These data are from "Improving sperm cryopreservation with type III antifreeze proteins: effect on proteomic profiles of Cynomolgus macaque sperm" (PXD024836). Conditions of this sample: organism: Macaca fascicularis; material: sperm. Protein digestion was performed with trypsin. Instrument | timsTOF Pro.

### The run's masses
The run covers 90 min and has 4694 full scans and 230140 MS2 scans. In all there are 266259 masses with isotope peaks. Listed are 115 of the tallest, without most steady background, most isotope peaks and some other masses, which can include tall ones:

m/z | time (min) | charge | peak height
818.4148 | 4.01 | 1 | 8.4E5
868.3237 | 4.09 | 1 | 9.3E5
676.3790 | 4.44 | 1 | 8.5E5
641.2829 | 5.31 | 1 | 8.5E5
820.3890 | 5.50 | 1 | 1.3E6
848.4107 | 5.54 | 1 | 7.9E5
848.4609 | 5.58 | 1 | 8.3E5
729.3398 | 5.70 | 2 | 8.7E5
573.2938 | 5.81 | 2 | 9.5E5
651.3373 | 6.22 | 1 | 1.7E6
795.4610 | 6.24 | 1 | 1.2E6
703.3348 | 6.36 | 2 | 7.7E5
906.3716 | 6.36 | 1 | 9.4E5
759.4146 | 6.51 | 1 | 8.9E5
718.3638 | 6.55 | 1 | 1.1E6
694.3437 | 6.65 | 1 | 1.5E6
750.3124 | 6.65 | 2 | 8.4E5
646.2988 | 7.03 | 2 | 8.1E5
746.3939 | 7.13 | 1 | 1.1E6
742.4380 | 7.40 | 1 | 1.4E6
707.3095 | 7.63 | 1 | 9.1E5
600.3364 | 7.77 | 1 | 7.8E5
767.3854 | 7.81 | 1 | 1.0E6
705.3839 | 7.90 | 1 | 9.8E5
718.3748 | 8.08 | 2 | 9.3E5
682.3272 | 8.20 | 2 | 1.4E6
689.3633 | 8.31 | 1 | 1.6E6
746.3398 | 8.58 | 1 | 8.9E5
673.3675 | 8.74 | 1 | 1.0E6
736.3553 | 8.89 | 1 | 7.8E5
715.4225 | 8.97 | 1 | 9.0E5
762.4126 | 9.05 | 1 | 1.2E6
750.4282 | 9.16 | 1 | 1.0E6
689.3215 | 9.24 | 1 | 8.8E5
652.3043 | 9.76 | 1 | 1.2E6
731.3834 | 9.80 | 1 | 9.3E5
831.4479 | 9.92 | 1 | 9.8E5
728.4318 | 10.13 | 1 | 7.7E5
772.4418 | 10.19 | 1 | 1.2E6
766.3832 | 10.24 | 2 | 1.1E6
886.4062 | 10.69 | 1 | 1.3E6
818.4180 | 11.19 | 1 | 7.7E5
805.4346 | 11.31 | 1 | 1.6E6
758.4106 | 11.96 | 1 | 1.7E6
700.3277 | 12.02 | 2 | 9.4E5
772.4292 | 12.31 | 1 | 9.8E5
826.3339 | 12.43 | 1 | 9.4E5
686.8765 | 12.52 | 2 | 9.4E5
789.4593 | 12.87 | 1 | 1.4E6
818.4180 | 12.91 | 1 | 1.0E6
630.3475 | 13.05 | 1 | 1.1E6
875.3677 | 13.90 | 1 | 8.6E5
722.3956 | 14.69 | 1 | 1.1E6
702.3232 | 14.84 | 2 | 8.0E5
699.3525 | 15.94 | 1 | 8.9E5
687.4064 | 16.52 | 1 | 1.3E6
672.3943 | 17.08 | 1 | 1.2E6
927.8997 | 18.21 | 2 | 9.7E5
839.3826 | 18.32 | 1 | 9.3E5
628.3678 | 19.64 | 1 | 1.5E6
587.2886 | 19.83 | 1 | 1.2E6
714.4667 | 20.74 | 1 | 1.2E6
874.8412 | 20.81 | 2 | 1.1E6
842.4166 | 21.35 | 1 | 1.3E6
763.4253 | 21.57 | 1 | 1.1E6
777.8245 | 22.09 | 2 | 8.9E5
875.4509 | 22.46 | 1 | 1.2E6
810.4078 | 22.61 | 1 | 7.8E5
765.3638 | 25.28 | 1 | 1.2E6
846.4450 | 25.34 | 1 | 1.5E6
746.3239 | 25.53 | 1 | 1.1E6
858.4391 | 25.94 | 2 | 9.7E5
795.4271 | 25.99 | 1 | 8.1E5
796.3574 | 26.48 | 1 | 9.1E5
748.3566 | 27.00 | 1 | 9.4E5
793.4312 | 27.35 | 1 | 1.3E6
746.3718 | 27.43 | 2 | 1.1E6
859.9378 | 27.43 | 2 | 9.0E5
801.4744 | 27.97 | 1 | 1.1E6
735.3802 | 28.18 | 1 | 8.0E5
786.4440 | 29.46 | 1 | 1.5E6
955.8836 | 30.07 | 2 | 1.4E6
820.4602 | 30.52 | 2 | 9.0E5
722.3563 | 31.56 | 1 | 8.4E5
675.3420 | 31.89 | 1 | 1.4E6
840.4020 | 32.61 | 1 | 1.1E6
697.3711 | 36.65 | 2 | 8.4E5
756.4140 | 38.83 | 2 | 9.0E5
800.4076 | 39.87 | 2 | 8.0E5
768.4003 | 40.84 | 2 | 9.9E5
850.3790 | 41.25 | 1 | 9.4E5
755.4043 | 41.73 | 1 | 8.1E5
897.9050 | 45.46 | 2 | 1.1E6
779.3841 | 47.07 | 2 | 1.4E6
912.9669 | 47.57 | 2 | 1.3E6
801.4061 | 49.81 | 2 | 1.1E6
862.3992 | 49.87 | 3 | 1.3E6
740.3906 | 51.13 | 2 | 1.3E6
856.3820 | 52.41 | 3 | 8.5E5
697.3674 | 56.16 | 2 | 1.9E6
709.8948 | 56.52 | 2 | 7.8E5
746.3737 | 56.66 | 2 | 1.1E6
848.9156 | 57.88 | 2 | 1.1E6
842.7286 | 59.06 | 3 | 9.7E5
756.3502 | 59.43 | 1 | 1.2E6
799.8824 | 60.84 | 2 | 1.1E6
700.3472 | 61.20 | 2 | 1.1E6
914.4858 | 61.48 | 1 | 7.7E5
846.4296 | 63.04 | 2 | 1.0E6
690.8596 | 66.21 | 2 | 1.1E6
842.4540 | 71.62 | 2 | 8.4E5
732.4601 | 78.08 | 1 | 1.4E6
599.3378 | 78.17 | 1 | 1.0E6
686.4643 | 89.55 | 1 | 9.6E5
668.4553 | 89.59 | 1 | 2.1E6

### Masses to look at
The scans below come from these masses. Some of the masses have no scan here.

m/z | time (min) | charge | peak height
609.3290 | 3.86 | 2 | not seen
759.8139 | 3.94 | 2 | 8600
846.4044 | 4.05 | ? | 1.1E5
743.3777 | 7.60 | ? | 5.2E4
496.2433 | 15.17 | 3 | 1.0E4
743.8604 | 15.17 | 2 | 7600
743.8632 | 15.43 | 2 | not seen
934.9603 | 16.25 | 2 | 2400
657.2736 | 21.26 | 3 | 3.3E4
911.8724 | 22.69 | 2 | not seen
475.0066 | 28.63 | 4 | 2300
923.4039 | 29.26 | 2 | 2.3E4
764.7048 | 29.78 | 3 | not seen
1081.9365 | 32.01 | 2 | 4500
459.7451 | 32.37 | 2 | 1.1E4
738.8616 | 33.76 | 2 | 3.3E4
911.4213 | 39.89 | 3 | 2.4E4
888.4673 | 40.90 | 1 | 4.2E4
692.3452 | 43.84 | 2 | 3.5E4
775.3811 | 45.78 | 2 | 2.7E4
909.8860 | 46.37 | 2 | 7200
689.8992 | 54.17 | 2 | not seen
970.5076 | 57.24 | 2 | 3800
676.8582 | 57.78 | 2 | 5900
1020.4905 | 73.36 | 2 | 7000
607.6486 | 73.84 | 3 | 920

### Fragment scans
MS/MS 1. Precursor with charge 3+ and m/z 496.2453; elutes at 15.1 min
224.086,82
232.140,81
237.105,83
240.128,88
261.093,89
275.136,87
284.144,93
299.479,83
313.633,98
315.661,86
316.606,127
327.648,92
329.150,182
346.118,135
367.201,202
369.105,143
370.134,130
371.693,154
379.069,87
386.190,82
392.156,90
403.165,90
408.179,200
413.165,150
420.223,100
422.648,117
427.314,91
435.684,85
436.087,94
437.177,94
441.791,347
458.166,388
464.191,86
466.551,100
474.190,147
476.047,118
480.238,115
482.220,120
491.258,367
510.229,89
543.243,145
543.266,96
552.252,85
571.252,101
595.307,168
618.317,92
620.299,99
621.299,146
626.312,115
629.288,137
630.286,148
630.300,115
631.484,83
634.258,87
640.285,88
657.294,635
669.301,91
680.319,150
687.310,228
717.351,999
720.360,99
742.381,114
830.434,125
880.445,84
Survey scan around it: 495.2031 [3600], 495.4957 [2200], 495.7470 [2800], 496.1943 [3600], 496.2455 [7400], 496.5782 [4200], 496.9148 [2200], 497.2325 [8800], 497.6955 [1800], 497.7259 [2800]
Possible identities:
  FDKEHIPEAC(+57.02)LK [0.90]
Labelled peaks: y3 = 420.223, y4 = 491.258, y5 = 620.299, y6 = 717.351, y7 = 830.434, b5 = 657.294, b5++ = 329.150, int. PEAC(+57.02) = 458.166

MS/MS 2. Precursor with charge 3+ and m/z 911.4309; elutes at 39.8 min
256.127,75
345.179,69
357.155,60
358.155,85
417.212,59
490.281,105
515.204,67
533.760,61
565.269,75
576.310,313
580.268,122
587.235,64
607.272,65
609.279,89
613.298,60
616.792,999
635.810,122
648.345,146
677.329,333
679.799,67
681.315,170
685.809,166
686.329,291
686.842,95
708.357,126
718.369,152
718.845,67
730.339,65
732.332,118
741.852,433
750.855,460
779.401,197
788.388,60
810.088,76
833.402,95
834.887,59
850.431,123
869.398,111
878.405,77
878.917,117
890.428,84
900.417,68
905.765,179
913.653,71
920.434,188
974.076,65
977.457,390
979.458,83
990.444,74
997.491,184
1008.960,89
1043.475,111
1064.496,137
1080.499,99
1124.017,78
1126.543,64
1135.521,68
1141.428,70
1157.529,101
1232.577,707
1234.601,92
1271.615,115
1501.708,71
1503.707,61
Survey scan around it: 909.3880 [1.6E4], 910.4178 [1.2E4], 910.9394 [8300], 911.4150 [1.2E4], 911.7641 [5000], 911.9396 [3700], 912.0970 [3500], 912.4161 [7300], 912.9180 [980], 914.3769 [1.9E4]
Possible identities:
  LASGEHIAAFC(+57.02)LTEPASGSDAASVQSR [0.99]
Labelled peaks: y5 = 576.310, y7 = 718.369, y8 = 833.402, y8++ = 417.212, y9 = 920.434, y10 = 977.457, y11 = 1064.496, y12 = 1135.521, y13 = 1232.577, y13++ = 616.792, y14++ = 681.315, y16++ = 788.388, b7 = 708.357, b8 = 779.401, b9 = 850.431, b10 = 997.491, b11 = 1157.529, b12++ = 635.810, b13++ = 686.329, b14++ = 750.855, b16++ = 834.887, b17++ = 878.405, b21++ = 1043.475, b13-H2O++ = 677.329, b14-H2O++ = 741.852, b17-H2O++ = 869.398, p-NH3+++ = 905.765, int. PAS = 256.127, int. PASGSD = 515.204

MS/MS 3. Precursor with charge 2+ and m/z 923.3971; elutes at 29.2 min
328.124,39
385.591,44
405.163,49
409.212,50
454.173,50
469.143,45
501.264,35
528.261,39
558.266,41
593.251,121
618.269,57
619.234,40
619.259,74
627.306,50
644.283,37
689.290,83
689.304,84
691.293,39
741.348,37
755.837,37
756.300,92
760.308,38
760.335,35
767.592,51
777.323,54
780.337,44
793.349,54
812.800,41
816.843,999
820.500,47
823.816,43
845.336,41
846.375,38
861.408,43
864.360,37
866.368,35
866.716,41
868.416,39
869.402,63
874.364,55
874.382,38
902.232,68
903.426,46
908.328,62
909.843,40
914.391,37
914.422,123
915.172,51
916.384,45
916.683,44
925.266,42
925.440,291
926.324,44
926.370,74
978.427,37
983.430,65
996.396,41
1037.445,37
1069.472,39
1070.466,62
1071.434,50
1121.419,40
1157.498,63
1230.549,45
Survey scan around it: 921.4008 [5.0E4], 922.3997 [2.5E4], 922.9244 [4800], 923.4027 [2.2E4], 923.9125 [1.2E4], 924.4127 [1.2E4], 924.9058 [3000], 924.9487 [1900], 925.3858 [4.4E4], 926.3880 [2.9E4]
Possible identities:
  VNPC(+57.02)FASSNIYSDSER [0.90]
Labelled peaks: y5 = 593.251, y6 = 756.300, y7 = 869.402, y8 = 983.430, y9 = 1070.466, y10 = 1157.498, y14++ = 816.843, b5 = 618.269, b6 = 689.304, b4-NH3 = 454.173, p-H2O++ = 914.391

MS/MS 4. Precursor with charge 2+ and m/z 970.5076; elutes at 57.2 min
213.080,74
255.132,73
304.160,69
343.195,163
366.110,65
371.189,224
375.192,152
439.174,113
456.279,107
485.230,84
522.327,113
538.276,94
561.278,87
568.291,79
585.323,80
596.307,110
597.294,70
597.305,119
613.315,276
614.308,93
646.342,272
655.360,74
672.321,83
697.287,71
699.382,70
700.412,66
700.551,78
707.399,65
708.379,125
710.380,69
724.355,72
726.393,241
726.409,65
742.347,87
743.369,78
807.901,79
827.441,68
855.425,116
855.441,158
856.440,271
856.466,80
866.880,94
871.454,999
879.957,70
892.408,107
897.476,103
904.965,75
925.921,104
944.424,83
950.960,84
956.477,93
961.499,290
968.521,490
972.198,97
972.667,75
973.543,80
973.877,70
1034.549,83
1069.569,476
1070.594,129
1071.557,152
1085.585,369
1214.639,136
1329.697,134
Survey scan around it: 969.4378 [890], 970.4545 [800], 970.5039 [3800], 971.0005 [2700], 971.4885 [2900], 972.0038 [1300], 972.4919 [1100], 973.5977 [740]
Possible identities:
  LAGELELELTPQGTLAER [0.99]
Labelled peaks: y2 = 304.160, y3 = 375.192, y6 = 646.342, y8 = 871.454, y10 = 1085.585, y11 = 1214.639, b4 = 371.189, b6 = 613.315, b7 = 726.393, b8 = 855.441, b9 = 968.521, b10 = 1069.569, y12-H2O++ = 655.360, y17-H2O++ = 904.965, b7-H2O = 708.379, a4 = 343.195, a6 = 585.323, a8 = 827.441, p-H2O++ = 961.499

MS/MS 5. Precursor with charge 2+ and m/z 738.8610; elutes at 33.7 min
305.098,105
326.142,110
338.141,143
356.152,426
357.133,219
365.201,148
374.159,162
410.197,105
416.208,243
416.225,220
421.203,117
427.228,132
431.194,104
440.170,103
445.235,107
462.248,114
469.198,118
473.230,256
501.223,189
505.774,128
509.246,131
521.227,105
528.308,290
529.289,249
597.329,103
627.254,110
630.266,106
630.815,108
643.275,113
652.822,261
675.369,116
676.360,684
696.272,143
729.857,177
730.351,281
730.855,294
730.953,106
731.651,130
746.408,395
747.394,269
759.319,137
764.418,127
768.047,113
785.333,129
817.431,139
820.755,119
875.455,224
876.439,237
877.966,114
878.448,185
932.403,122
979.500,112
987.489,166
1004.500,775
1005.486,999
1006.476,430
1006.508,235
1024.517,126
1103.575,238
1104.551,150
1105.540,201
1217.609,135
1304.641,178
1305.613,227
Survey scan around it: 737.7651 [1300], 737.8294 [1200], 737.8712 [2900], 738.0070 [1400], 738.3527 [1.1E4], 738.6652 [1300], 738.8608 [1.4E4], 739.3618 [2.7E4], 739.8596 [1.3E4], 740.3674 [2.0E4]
Possible identities:
  TASNVEEAFINT(-18.01)AK [0.35]
Labelled peaks: y5 = 528.308, y6 = 675.369, y7 = 746.408, y8 = 875.455, y9 = 1004.500, y10 = 1103.575, y11 = 1217.609, y12 = 1304.641, y12++ = 652.822, b4 = 374.159, b5 = 473.230, y7-NH3++ = 365.201, b4-H2O = 356.152, b4-NH3 = 357.133, b8-NH3 = 785.333, b9-NH3 = 932.403, a5 = 445.235, p-H2O++ = 729.857, p-NH3++ = 730.351, p-NH3++ iso1 = 730.855

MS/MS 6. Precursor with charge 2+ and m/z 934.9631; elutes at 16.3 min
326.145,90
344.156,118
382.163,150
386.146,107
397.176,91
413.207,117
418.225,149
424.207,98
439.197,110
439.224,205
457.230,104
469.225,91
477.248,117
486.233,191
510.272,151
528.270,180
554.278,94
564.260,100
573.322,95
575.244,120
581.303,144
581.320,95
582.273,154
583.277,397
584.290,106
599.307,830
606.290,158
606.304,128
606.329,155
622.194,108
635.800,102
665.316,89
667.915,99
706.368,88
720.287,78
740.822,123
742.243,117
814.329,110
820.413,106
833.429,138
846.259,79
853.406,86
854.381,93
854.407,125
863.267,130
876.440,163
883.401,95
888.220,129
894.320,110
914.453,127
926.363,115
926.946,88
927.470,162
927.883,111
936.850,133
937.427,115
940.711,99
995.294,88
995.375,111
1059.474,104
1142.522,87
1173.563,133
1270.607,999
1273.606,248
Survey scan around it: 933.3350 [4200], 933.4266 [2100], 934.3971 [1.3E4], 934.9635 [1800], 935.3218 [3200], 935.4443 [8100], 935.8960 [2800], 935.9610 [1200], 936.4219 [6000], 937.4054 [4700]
Possible identities:
  AASANALPPQDQVSTPSSK [0.90]
Labelled peaks: y4 = 418.225, y6 = 606.304, y8 = 833.429, y11 = 1173.563, y12 = 1270.607, y16++ = 820.413, b6 = 486.233, b7 = 599.307, y10-NH3 = 1059.474, b5-H2O = 397.176, b7-H2O = 581.303, int. ASAN = 344.156, int. PPQDQV = 665.316

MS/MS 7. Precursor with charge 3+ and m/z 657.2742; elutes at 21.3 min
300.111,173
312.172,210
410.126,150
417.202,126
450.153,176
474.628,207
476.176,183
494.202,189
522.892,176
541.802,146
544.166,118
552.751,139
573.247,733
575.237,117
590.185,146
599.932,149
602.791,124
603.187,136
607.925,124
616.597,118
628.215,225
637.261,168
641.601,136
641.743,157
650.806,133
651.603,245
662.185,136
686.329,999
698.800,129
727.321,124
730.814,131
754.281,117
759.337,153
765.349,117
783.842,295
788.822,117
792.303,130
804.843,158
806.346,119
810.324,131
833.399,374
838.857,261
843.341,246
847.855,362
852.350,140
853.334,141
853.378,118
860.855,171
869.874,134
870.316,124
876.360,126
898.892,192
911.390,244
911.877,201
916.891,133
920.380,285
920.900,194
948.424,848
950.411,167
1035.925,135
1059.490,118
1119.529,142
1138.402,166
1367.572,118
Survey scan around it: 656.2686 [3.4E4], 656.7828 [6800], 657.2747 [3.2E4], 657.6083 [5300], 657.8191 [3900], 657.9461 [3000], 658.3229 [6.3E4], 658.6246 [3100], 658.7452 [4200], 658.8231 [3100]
Possible identities:
  MTENC(+57.02)NTK(+43.01)DFLTC(+57.02)HR [0.80]
  (+43.01)-MTENC(+57.02)NTKDFLTC(+57.02)HR [0.05]
Labelled peaks, taking the likeliest candidate: y2 = 312.172, y4 = 573.247, y5 = 686.329, y6 = 833.399, y6++ = 417.202, y7 = 948.424, y8 = 1119.529, y12++ = 804.843, b4 = 476.176, y13-NH3++ = 860.855, p-NH3+++ = 651.603

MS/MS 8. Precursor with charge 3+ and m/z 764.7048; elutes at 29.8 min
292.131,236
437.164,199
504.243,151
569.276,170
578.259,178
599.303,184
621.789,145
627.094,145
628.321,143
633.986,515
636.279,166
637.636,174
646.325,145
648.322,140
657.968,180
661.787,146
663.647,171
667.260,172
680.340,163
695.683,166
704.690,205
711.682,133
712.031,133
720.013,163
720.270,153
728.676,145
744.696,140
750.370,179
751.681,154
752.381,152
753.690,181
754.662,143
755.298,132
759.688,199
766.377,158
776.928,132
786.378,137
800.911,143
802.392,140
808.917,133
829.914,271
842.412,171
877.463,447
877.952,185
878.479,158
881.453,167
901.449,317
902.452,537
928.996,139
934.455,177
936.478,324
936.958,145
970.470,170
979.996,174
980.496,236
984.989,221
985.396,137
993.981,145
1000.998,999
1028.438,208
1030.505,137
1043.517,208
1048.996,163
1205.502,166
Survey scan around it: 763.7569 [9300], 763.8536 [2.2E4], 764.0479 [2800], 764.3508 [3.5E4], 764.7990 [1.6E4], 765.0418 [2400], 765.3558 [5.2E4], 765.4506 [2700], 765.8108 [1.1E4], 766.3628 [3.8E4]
Possible identities: unassigned

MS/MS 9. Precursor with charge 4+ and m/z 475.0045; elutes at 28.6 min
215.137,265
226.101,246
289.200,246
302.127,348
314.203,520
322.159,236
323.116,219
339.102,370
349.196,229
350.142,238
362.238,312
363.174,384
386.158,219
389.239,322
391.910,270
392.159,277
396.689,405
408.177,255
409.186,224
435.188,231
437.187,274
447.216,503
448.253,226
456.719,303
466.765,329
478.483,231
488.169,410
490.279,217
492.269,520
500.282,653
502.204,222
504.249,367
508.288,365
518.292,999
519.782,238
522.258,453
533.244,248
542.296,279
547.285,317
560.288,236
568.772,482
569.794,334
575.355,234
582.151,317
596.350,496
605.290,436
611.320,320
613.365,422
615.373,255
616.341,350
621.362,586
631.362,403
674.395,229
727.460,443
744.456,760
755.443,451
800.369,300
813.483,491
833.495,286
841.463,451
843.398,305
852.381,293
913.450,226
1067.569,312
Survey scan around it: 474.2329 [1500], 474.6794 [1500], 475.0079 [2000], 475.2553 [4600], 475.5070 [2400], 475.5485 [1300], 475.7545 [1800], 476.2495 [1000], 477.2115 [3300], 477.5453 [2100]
Possible identities: none found

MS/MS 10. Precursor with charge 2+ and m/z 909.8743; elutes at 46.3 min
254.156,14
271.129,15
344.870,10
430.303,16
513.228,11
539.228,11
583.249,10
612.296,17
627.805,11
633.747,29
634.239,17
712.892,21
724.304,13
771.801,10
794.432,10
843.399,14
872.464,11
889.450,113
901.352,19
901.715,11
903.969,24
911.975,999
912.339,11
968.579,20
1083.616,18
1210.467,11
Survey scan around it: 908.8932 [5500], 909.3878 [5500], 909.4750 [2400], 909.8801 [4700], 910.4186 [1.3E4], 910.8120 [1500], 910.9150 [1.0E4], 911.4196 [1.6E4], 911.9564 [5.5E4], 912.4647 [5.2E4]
Possible identities:
  YIEFHC(+57.02)NMDGYVDR [0.70]
Labelled peaks: y10++ = 633.747, y12++ = 771.801, b9 = 1210.467, b10++ = 634.239, b8-H2O++ = 539.228, p-NH3++ = 901.352

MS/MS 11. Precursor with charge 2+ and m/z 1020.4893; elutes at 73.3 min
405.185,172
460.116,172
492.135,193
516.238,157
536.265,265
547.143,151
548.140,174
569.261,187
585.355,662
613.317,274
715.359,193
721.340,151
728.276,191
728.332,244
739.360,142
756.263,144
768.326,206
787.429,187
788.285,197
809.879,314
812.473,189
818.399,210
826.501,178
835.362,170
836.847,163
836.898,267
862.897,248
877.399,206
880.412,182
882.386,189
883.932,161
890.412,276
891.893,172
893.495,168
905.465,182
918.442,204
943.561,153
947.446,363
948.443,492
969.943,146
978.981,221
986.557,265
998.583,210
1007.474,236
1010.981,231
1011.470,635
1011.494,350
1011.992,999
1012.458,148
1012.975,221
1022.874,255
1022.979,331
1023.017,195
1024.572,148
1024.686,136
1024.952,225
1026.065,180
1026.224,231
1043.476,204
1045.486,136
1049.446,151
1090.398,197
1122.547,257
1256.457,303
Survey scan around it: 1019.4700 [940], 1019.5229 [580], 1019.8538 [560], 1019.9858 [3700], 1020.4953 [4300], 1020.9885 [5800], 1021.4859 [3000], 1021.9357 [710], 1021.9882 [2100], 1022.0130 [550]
Possible identities: unknown

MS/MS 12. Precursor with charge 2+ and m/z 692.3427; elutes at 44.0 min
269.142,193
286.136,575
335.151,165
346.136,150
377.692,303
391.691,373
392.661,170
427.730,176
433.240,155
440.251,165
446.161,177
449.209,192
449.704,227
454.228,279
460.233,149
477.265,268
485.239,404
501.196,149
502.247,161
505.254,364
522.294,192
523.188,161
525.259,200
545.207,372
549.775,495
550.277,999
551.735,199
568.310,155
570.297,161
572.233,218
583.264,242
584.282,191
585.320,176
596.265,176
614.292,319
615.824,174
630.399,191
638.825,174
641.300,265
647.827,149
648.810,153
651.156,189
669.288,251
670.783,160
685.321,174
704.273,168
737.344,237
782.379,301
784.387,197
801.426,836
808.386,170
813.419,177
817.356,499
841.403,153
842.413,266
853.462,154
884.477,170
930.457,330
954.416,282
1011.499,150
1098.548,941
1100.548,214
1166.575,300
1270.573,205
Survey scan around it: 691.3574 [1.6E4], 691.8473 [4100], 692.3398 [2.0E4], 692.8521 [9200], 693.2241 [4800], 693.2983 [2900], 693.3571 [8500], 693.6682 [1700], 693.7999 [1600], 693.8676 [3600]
Possible identities:
  LGDPAEYAHLVQA [0.99]
Labelled peaks: y7 = 801.426, y8 = 930.457, y10 = 1098.548, y10++ = 549.775, y12 = 1270.573, b3 = 286.136, b5 = 454.228, b6 = 583.264, b8 = 817.356, b9 = 954.416, b11 = 1166.575, b12++ = 647.827, y7-NH3 = 784.387, b10-H2O++ = 525.259, b12-H2O++ = 638.825, int. PAEYAH = 669.288

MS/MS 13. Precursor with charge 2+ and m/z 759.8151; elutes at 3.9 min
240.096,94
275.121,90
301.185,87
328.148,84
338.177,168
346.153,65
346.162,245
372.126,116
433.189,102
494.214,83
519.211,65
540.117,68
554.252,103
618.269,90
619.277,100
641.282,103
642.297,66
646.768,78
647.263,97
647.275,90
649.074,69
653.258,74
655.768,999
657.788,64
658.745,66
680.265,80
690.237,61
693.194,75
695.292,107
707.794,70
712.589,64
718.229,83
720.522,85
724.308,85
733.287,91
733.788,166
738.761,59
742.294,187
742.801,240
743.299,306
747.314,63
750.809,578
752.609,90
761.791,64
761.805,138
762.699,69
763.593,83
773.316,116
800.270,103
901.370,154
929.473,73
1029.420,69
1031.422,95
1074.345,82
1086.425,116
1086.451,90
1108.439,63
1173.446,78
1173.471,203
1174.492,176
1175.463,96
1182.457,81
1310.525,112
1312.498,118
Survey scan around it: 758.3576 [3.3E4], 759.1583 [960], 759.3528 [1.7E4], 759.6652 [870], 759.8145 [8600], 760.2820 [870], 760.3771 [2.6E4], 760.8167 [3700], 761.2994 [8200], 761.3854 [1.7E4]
Possible identities:
  AHHSGQEMSSEYR [0.99]
Labelled peaks: y2 = 338.177, y4 = 554.252, y5 = 641.282, y7 = 901.370, y8 = 1029.420, y9 = 1086.451, y10 = 1173.471, y11 = 1310.525, y11++ = 655.768, y12++ = 724.308, b3 = 346.162, b4 = 433.189, b6 = 618.269, b7 = 747.314, y11-H2O++ = 646.768, y11-NH3++ = 647.263, b3-H2O = 328.148, p-H2O++ = 750.809, int. HH = 275.121, y11-H2O++ iso1 = 647.275

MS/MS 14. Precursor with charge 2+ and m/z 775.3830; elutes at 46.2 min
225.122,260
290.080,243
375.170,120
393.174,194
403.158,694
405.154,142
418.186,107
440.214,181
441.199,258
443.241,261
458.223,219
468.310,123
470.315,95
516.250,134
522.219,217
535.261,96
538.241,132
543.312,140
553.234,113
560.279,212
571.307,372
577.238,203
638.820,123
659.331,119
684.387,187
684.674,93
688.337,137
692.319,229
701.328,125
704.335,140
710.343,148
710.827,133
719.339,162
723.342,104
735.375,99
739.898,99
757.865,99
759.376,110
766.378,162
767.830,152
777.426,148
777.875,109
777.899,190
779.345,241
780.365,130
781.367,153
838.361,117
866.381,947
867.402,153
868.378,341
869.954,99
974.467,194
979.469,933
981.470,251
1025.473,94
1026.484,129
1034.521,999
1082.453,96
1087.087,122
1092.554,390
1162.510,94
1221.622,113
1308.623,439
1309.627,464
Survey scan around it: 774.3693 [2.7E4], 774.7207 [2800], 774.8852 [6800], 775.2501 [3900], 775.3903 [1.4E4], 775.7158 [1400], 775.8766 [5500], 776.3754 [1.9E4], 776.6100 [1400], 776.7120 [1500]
Possible identities:
  LQSELLSSGLEDMK [0.99]
Labelled peaks: y3 = 393.174, y4 = 522.219, y6 = 692.319, y7 = 779.345, y8 = 866.381, y9 = 979.469, y10 = 1092.554, y11 = 1221.622, y12 = 1308.623, b4 = 458.223, b5 = 571.307, b6 = 684.387, y3-H2O = 375.170, y13-NH3++ = 710.343, b2-NH3 = 225.122, b4-H2O = 440.214, b4-NH3 = 441.199, a5 = 543.312, p-H2O++ = 766.378, y12 iso1 = 1309.627

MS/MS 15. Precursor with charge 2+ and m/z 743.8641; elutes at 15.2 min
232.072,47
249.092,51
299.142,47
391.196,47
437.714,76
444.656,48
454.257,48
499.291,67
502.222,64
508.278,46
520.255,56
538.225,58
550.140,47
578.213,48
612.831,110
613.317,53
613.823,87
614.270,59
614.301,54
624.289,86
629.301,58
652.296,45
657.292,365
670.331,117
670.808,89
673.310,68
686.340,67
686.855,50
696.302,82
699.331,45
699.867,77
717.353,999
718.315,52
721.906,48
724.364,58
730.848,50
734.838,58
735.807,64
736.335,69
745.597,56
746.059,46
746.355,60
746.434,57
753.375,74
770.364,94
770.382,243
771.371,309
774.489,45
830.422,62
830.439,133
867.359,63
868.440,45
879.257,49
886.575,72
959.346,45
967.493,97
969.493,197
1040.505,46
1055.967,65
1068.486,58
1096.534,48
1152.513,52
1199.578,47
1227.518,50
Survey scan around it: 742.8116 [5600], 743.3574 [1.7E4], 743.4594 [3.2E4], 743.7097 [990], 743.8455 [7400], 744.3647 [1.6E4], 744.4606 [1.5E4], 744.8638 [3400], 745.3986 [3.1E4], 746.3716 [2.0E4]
Same neutral mass as scan 1, at another charge and at about the same time. The peaks in common include scan 1's b5, y6 and y7.
Possible identities:
  FDKEHIPEAC(+57.02)LK [0.99]
Labelled peaks: y6 = 717.353, y7 = 830.439, y8 = 967.493, y9 = 1096.534, y11++ = 670.331, b3 = 391.196, b5 = 657.292, b6 = 770.382, b10++ = 614.270, b11++ = 670.808, b4-H2O = 502.222, a5 = 629.301, int. AC(+57.02) = 232.072

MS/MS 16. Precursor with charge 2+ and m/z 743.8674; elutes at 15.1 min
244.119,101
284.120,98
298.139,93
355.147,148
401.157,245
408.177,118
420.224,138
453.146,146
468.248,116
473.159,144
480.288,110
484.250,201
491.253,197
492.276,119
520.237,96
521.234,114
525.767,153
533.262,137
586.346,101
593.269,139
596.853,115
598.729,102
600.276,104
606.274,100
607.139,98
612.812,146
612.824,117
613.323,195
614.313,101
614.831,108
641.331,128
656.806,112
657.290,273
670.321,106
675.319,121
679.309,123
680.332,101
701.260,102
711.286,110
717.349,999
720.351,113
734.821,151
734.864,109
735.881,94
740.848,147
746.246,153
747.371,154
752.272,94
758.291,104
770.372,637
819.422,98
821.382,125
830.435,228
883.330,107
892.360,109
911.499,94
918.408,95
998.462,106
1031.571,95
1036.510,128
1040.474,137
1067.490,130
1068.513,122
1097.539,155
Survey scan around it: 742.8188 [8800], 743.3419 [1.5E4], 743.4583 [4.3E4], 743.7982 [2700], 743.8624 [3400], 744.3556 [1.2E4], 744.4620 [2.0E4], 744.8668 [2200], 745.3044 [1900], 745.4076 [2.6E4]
Same neutral mass as scan 1, in a different charge state and at about the same time. Recurring here: scan 1's b5, y3, y4, y6 and y7.
Possible identities:
  FDKEHIPEAC(+57.02)LK [0.90]
Labelled peaks: y3 = 420.224, y4 = 491.253, y6 = 717.349, y7 = 830.435, y8++ = 484.250, y10++ = 612.824, y11++ = 670.321, b4 = 520.237, b5 = 657.290, b6 = 770.372, b9 = 1067.490, p-H2O++ = 734.864, int. PEA = 298.139

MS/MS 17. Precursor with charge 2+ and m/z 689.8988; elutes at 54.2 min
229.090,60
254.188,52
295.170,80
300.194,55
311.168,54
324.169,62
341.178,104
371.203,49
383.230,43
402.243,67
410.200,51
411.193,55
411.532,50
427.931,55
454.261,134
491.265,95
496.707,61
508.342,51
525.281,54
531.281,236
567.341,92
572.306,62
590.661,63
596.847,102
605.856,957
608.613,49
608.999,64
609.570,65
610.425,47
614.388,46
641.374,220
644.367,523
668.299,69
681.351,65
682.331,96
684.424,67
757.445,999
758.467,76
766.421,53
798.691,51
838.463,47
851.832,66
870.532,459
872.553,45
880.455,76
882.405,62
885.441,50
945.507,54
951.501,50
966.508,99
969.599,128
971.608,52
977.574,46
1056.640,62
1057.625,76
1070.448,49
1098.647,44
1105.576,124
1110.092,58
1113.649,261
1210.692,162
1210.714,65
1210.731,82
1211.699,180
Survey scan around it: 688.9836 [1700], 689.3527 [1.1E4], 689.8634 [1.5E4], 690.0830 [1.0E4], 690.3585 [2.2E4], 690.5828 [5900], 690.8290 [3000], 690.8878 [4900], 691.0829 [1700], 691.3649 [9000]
Possible identities:
  PAPGSVILLENLR [0.99]
Labelled peaks: y3 = 402.243, y4 = 531.281, y5 = 644.367, y6 = 757.445, y7 = 870.532, y8 = 969.599, y9 = 1056.640, y10 = 1113.649, y11 = 1210.714, y11++ = 605.856, y12++ = 641.374, b5 = 410.200, y11-H2O++ = 596.847, int. PGSV = 341.178, int. PGSVI = 454.261, int. PGSVIL = 567.341

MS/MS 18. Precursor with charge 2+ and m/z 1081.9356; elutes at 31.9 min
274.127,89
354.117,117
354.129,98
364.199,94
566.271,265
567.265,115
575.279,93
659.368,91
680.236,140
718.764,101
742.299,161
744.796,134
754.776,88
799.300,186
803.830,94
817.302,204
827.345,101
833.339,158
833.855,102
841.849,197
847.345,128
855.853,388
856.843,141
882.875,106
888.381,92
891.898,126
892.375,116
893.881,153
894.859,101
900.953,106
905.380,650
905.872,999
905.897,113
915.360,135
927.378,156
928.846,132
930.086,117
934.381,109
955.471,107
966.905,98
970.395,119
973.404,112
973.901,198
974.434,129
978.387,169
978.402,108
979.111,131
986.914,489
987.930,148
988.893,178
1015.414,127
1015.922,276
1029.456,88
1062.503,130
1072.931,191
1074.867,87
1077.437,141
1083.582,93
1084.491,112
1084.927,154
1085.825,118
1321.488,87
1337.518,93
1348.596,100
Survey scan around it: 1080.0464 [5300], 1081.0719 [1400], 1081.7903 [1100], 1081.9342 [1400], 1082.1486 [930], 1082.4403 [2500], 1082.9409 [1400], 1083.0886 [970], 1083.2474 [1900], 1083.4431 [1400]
Possible identities:
  NGQYGC(+57.02)HPYGTTTC(+57.02)LVYGD [0.99]
Labelled peaks: y3 = 354.129, y5 = 566.271, y7 = 827.345, y9 = 1029.456, b6 = 680.236, b7 = 817.302, b9 = 1077.437, b14++ = 799.300, b15++ = 855.853, b16++ = 905.380, b17++ = 986.914, b18++ = 1015.414, y15-H2O++ = 841.849, y18-H2O++ = 1015.922, b15-NH3++ = 847.345, b17-NH3++ = 978.402, p-H2O++ = 1072.931

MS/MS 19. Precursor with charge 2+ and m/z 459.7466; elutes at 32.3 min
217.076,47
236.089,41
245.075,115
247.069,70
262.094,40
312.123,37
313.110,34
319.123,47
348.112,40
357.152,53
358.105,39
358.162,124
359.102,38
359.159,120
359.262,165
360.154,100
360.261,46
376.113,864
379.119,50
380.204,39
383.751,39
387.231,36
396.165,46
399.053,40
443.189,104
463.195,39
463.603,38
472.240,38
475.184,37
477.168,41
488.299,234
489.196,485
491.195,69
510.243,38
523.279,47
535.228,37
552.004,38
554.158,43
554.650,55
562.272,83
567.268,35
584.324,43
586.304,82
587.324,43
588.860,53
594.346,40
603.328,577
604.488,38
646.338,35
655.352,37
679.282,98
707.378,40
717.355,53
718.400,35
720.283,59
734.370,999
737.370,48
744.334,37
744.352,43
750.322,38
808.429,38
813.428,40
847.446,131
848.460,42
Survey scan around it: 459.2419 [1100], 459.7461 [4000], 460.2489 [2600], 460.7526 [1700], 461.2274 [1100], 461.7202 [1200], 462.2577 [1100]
Possible identities:
  ALMDEIVK [0.90]
Labelled peaks: y3 = 359.262, y4 = 488.299, y5 = 603.328, y6 = 734.370, y7 = 847.446, y5-NH3 = 586.304, y6-NH3 = 717.355, int. MDE-H2O = 358.105, int. LMD = 360.154, int. MDE = 376.113, int. LMDE = 489.196

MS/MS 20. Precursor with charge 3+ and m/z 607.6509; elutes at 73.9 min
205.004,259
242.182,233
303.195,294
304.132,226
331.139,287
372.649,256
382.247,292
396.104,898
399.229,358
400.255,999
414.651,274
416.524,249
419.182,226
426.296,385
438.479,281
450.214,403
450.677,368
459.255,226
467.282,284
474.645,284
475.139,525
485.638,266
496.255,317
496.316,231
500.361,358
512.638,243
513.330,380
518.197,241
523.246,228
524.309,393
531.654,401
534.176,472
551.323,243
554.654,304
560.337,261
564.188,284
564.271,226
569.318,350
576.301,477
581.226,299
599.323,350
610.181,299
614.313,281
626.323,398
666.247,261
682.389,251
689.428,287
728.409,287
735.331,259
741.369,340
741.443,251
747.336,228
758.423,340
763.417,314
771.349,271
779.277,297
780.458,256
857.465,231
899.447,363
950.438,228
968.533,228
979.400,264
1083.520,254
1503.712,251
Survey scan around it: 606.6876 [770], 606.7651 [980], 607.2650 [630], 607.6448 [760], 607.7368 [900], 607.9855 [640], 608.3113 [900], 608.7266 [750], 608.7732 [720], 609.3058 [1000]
Possible identities:
  ILGLGDLGC(+57.02)YGMGIPVGK selected as M+1 [0.60]
Labelled peaks: y4 = 400.255, y5 = 513.330, y8 = 758.423, y12++ = 626.323, b6 = 569.318, y4-H2O = 382.247, y5-NH3 = 496.316, b6-H2O = 551.323

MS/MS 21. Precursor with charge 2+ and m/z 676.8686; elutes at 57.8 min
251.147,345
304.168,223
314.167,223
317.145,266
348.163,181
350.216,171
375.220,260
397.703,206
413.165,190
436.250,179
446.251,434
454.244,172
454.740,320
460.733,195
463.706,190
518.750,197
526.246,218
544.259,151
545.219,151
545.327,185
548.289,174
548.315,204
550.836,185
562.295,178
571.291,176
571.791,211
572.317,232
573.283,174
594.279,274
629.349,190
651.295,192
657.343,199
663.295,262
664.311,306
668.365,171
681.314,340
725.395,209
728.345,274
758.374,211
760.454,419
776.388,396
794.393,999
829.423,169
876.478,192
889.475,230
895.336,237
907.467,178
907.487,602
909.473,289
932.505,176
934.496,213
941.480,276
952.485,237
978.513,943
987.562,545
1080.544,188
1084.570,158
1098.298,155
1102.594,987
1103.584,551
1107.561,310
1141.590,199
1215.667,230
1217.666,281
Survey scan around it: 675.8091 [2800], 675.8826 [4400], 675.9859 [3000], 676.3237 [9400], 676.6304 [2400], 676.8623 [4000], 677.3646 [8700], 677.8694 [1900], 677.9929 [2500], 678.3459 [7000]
Possible identities:
  HLDLDSIIAEVK [0.99]
Labelled peaks: y3 = 375.220, y4 = 446.251, y9 = 987.562, y10 = 1102.594, y11 = 1215.667, b2 = 251.147, b5 = 594.279, b6 = 681.314, b7 = 794.393, b7++ = 397.703, b8 = 907.487, b8++ = 454.244, b9 = 978.513, b10 = 1107.561, y10-H2O = 1084.570, b3-H2O = 348.163, b6-H2O = 663.295, b7-H2O = 776.388, b8-H2O = 889.475, p-NH3++ = 668.365, int. IAE = 314.167

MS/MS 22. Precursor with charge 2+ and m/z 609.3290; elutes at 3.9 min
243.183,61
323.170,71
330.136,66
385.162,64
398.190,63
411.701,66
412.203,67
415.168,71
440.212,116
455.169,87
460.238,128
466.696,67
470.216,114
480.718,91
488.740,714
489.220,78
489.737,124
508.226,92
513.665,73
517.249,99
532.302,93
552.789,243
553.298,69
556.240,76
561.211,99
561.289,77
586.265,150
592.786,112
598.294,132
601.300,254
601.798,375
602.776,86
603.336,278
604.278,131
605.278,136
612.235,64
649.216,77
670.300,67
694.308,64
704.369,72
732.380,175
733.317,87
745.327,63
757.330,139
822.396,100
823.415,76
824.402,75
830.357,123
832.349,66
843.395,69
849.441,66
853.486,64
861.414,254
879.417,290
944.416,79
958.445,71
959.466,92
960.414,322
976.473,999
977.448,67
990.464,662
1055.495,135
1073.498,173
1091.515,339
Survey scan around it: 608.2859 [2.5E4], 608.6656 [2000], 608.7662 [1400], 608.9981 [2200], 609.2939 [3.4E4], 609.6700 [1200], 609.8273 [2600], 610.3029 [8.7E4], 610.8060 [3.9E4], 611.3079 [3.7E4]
Possible identities:
  LKPGPGAHSPEK [0.85]
Labelled peaks: y4 = 460.238, y8 = 822.396, y8++ = 411.701, y9 = 879.417, y9++ = 440.212, y10 = 976.473, y10++ = 488.740, y11++ = 552.789, y9-H2O = 861.414, y10-H2O = 958.445, y8++ iso1 = 412.203

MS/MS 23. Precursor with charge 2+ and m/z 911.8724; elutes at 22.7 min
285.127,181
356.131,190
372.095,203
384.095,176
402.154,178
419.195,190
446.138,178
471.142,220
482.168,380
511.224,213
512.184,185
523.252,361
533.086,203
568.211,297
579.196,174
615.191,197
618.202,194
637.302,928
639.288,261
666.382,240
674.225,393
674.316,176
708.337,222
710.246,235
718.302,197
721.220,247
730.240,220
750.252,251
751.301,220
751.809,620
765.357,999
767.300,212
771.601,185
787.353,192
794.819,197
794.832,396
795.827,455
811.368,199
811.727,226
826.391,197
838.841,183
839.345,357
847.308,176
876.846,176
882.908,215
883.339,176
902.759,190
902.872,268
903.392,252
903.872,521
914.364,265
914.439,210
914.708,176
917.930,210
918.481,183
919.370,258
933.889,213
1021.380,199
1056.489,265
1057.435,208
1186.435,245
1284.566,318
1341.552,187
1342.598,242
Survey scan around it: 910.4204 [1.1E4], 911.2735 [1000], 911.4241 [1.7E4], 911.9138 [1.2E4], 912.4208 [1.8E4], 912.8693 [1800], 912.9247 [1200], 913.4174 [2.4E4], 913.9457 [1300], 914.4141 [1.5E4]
Possible identities:
  FSSCGGGGGGGSFGAGGGFGSR [0.90]
Labelled peaks: y5 = 523.252, y7 = 637.302, y8 = 708.337, y9 = 765.357, y12 = 1056.489, y16 = 1284.566, y19++ = 751.301, y20++ = 794.832, b5 = 482.168, b9 = 710.246, b15 = 1186.435, p-H2O++ = 902.872

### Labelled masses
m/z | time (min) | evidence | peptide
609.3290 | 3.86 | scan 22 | LKPGPGAHSPEK
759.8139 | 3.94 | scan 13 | AHHSGQEMSSEYR
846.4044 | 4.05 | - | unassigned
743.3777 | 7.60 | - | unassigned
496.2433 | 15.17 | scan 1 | FDKEHIPEAC(+57.02)LK
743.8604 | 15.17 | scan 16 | FDKEHIPEAC(+57.02)LK
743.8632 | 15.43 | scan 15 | FDKEHIPEAC(+57.02)LK
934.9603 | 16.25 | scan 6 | AASANALPPQDQVSTPSSK
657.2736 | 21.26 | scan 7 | MTENC(+57.02)NTK(+43.01)DFLTC(+57.02)HR (site uncertain)
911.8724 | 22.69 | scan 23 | FSSCGGGGGGGSFGAGGGFGSR
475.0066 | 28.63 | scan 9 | unassigned
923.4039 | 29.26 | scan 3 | VNPC(+57.02)FASSNIYSDSER
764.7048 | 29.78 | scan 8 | unassigned
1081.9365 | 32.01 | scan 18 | NGQYGC(+57.02)HPYGTTTC(+57.02)LVYGD
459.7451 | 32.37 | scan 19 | ALMDEIVK
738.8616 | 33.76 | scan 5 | TASNVEEAFINT(-18.01)AK (only a guess)
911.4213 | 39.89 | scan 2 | LASGEHIAAFC(+57.02)LTEPASGSDAASVQSR
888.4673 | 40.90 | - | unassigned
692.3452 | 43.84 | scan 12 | LGDPAEYAHLVQA
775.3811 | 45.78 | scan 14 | LQSELLSSGLEDMK
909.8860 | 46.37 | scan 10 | YIEFHC(+57.02)NMDGYVDR (uncertain)
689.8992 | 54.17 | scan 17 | PAPGSVILLENLR
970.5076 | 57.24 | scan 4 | LAGELELELTPQGTLAER
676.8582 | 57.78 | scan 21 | HLDLDSIIAEVK
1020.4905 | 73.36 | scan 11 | unassigned
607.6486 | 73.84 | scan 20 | ILGLGDLGC(+57.02)YGMGIPVGK selected as M+1 (uncertain)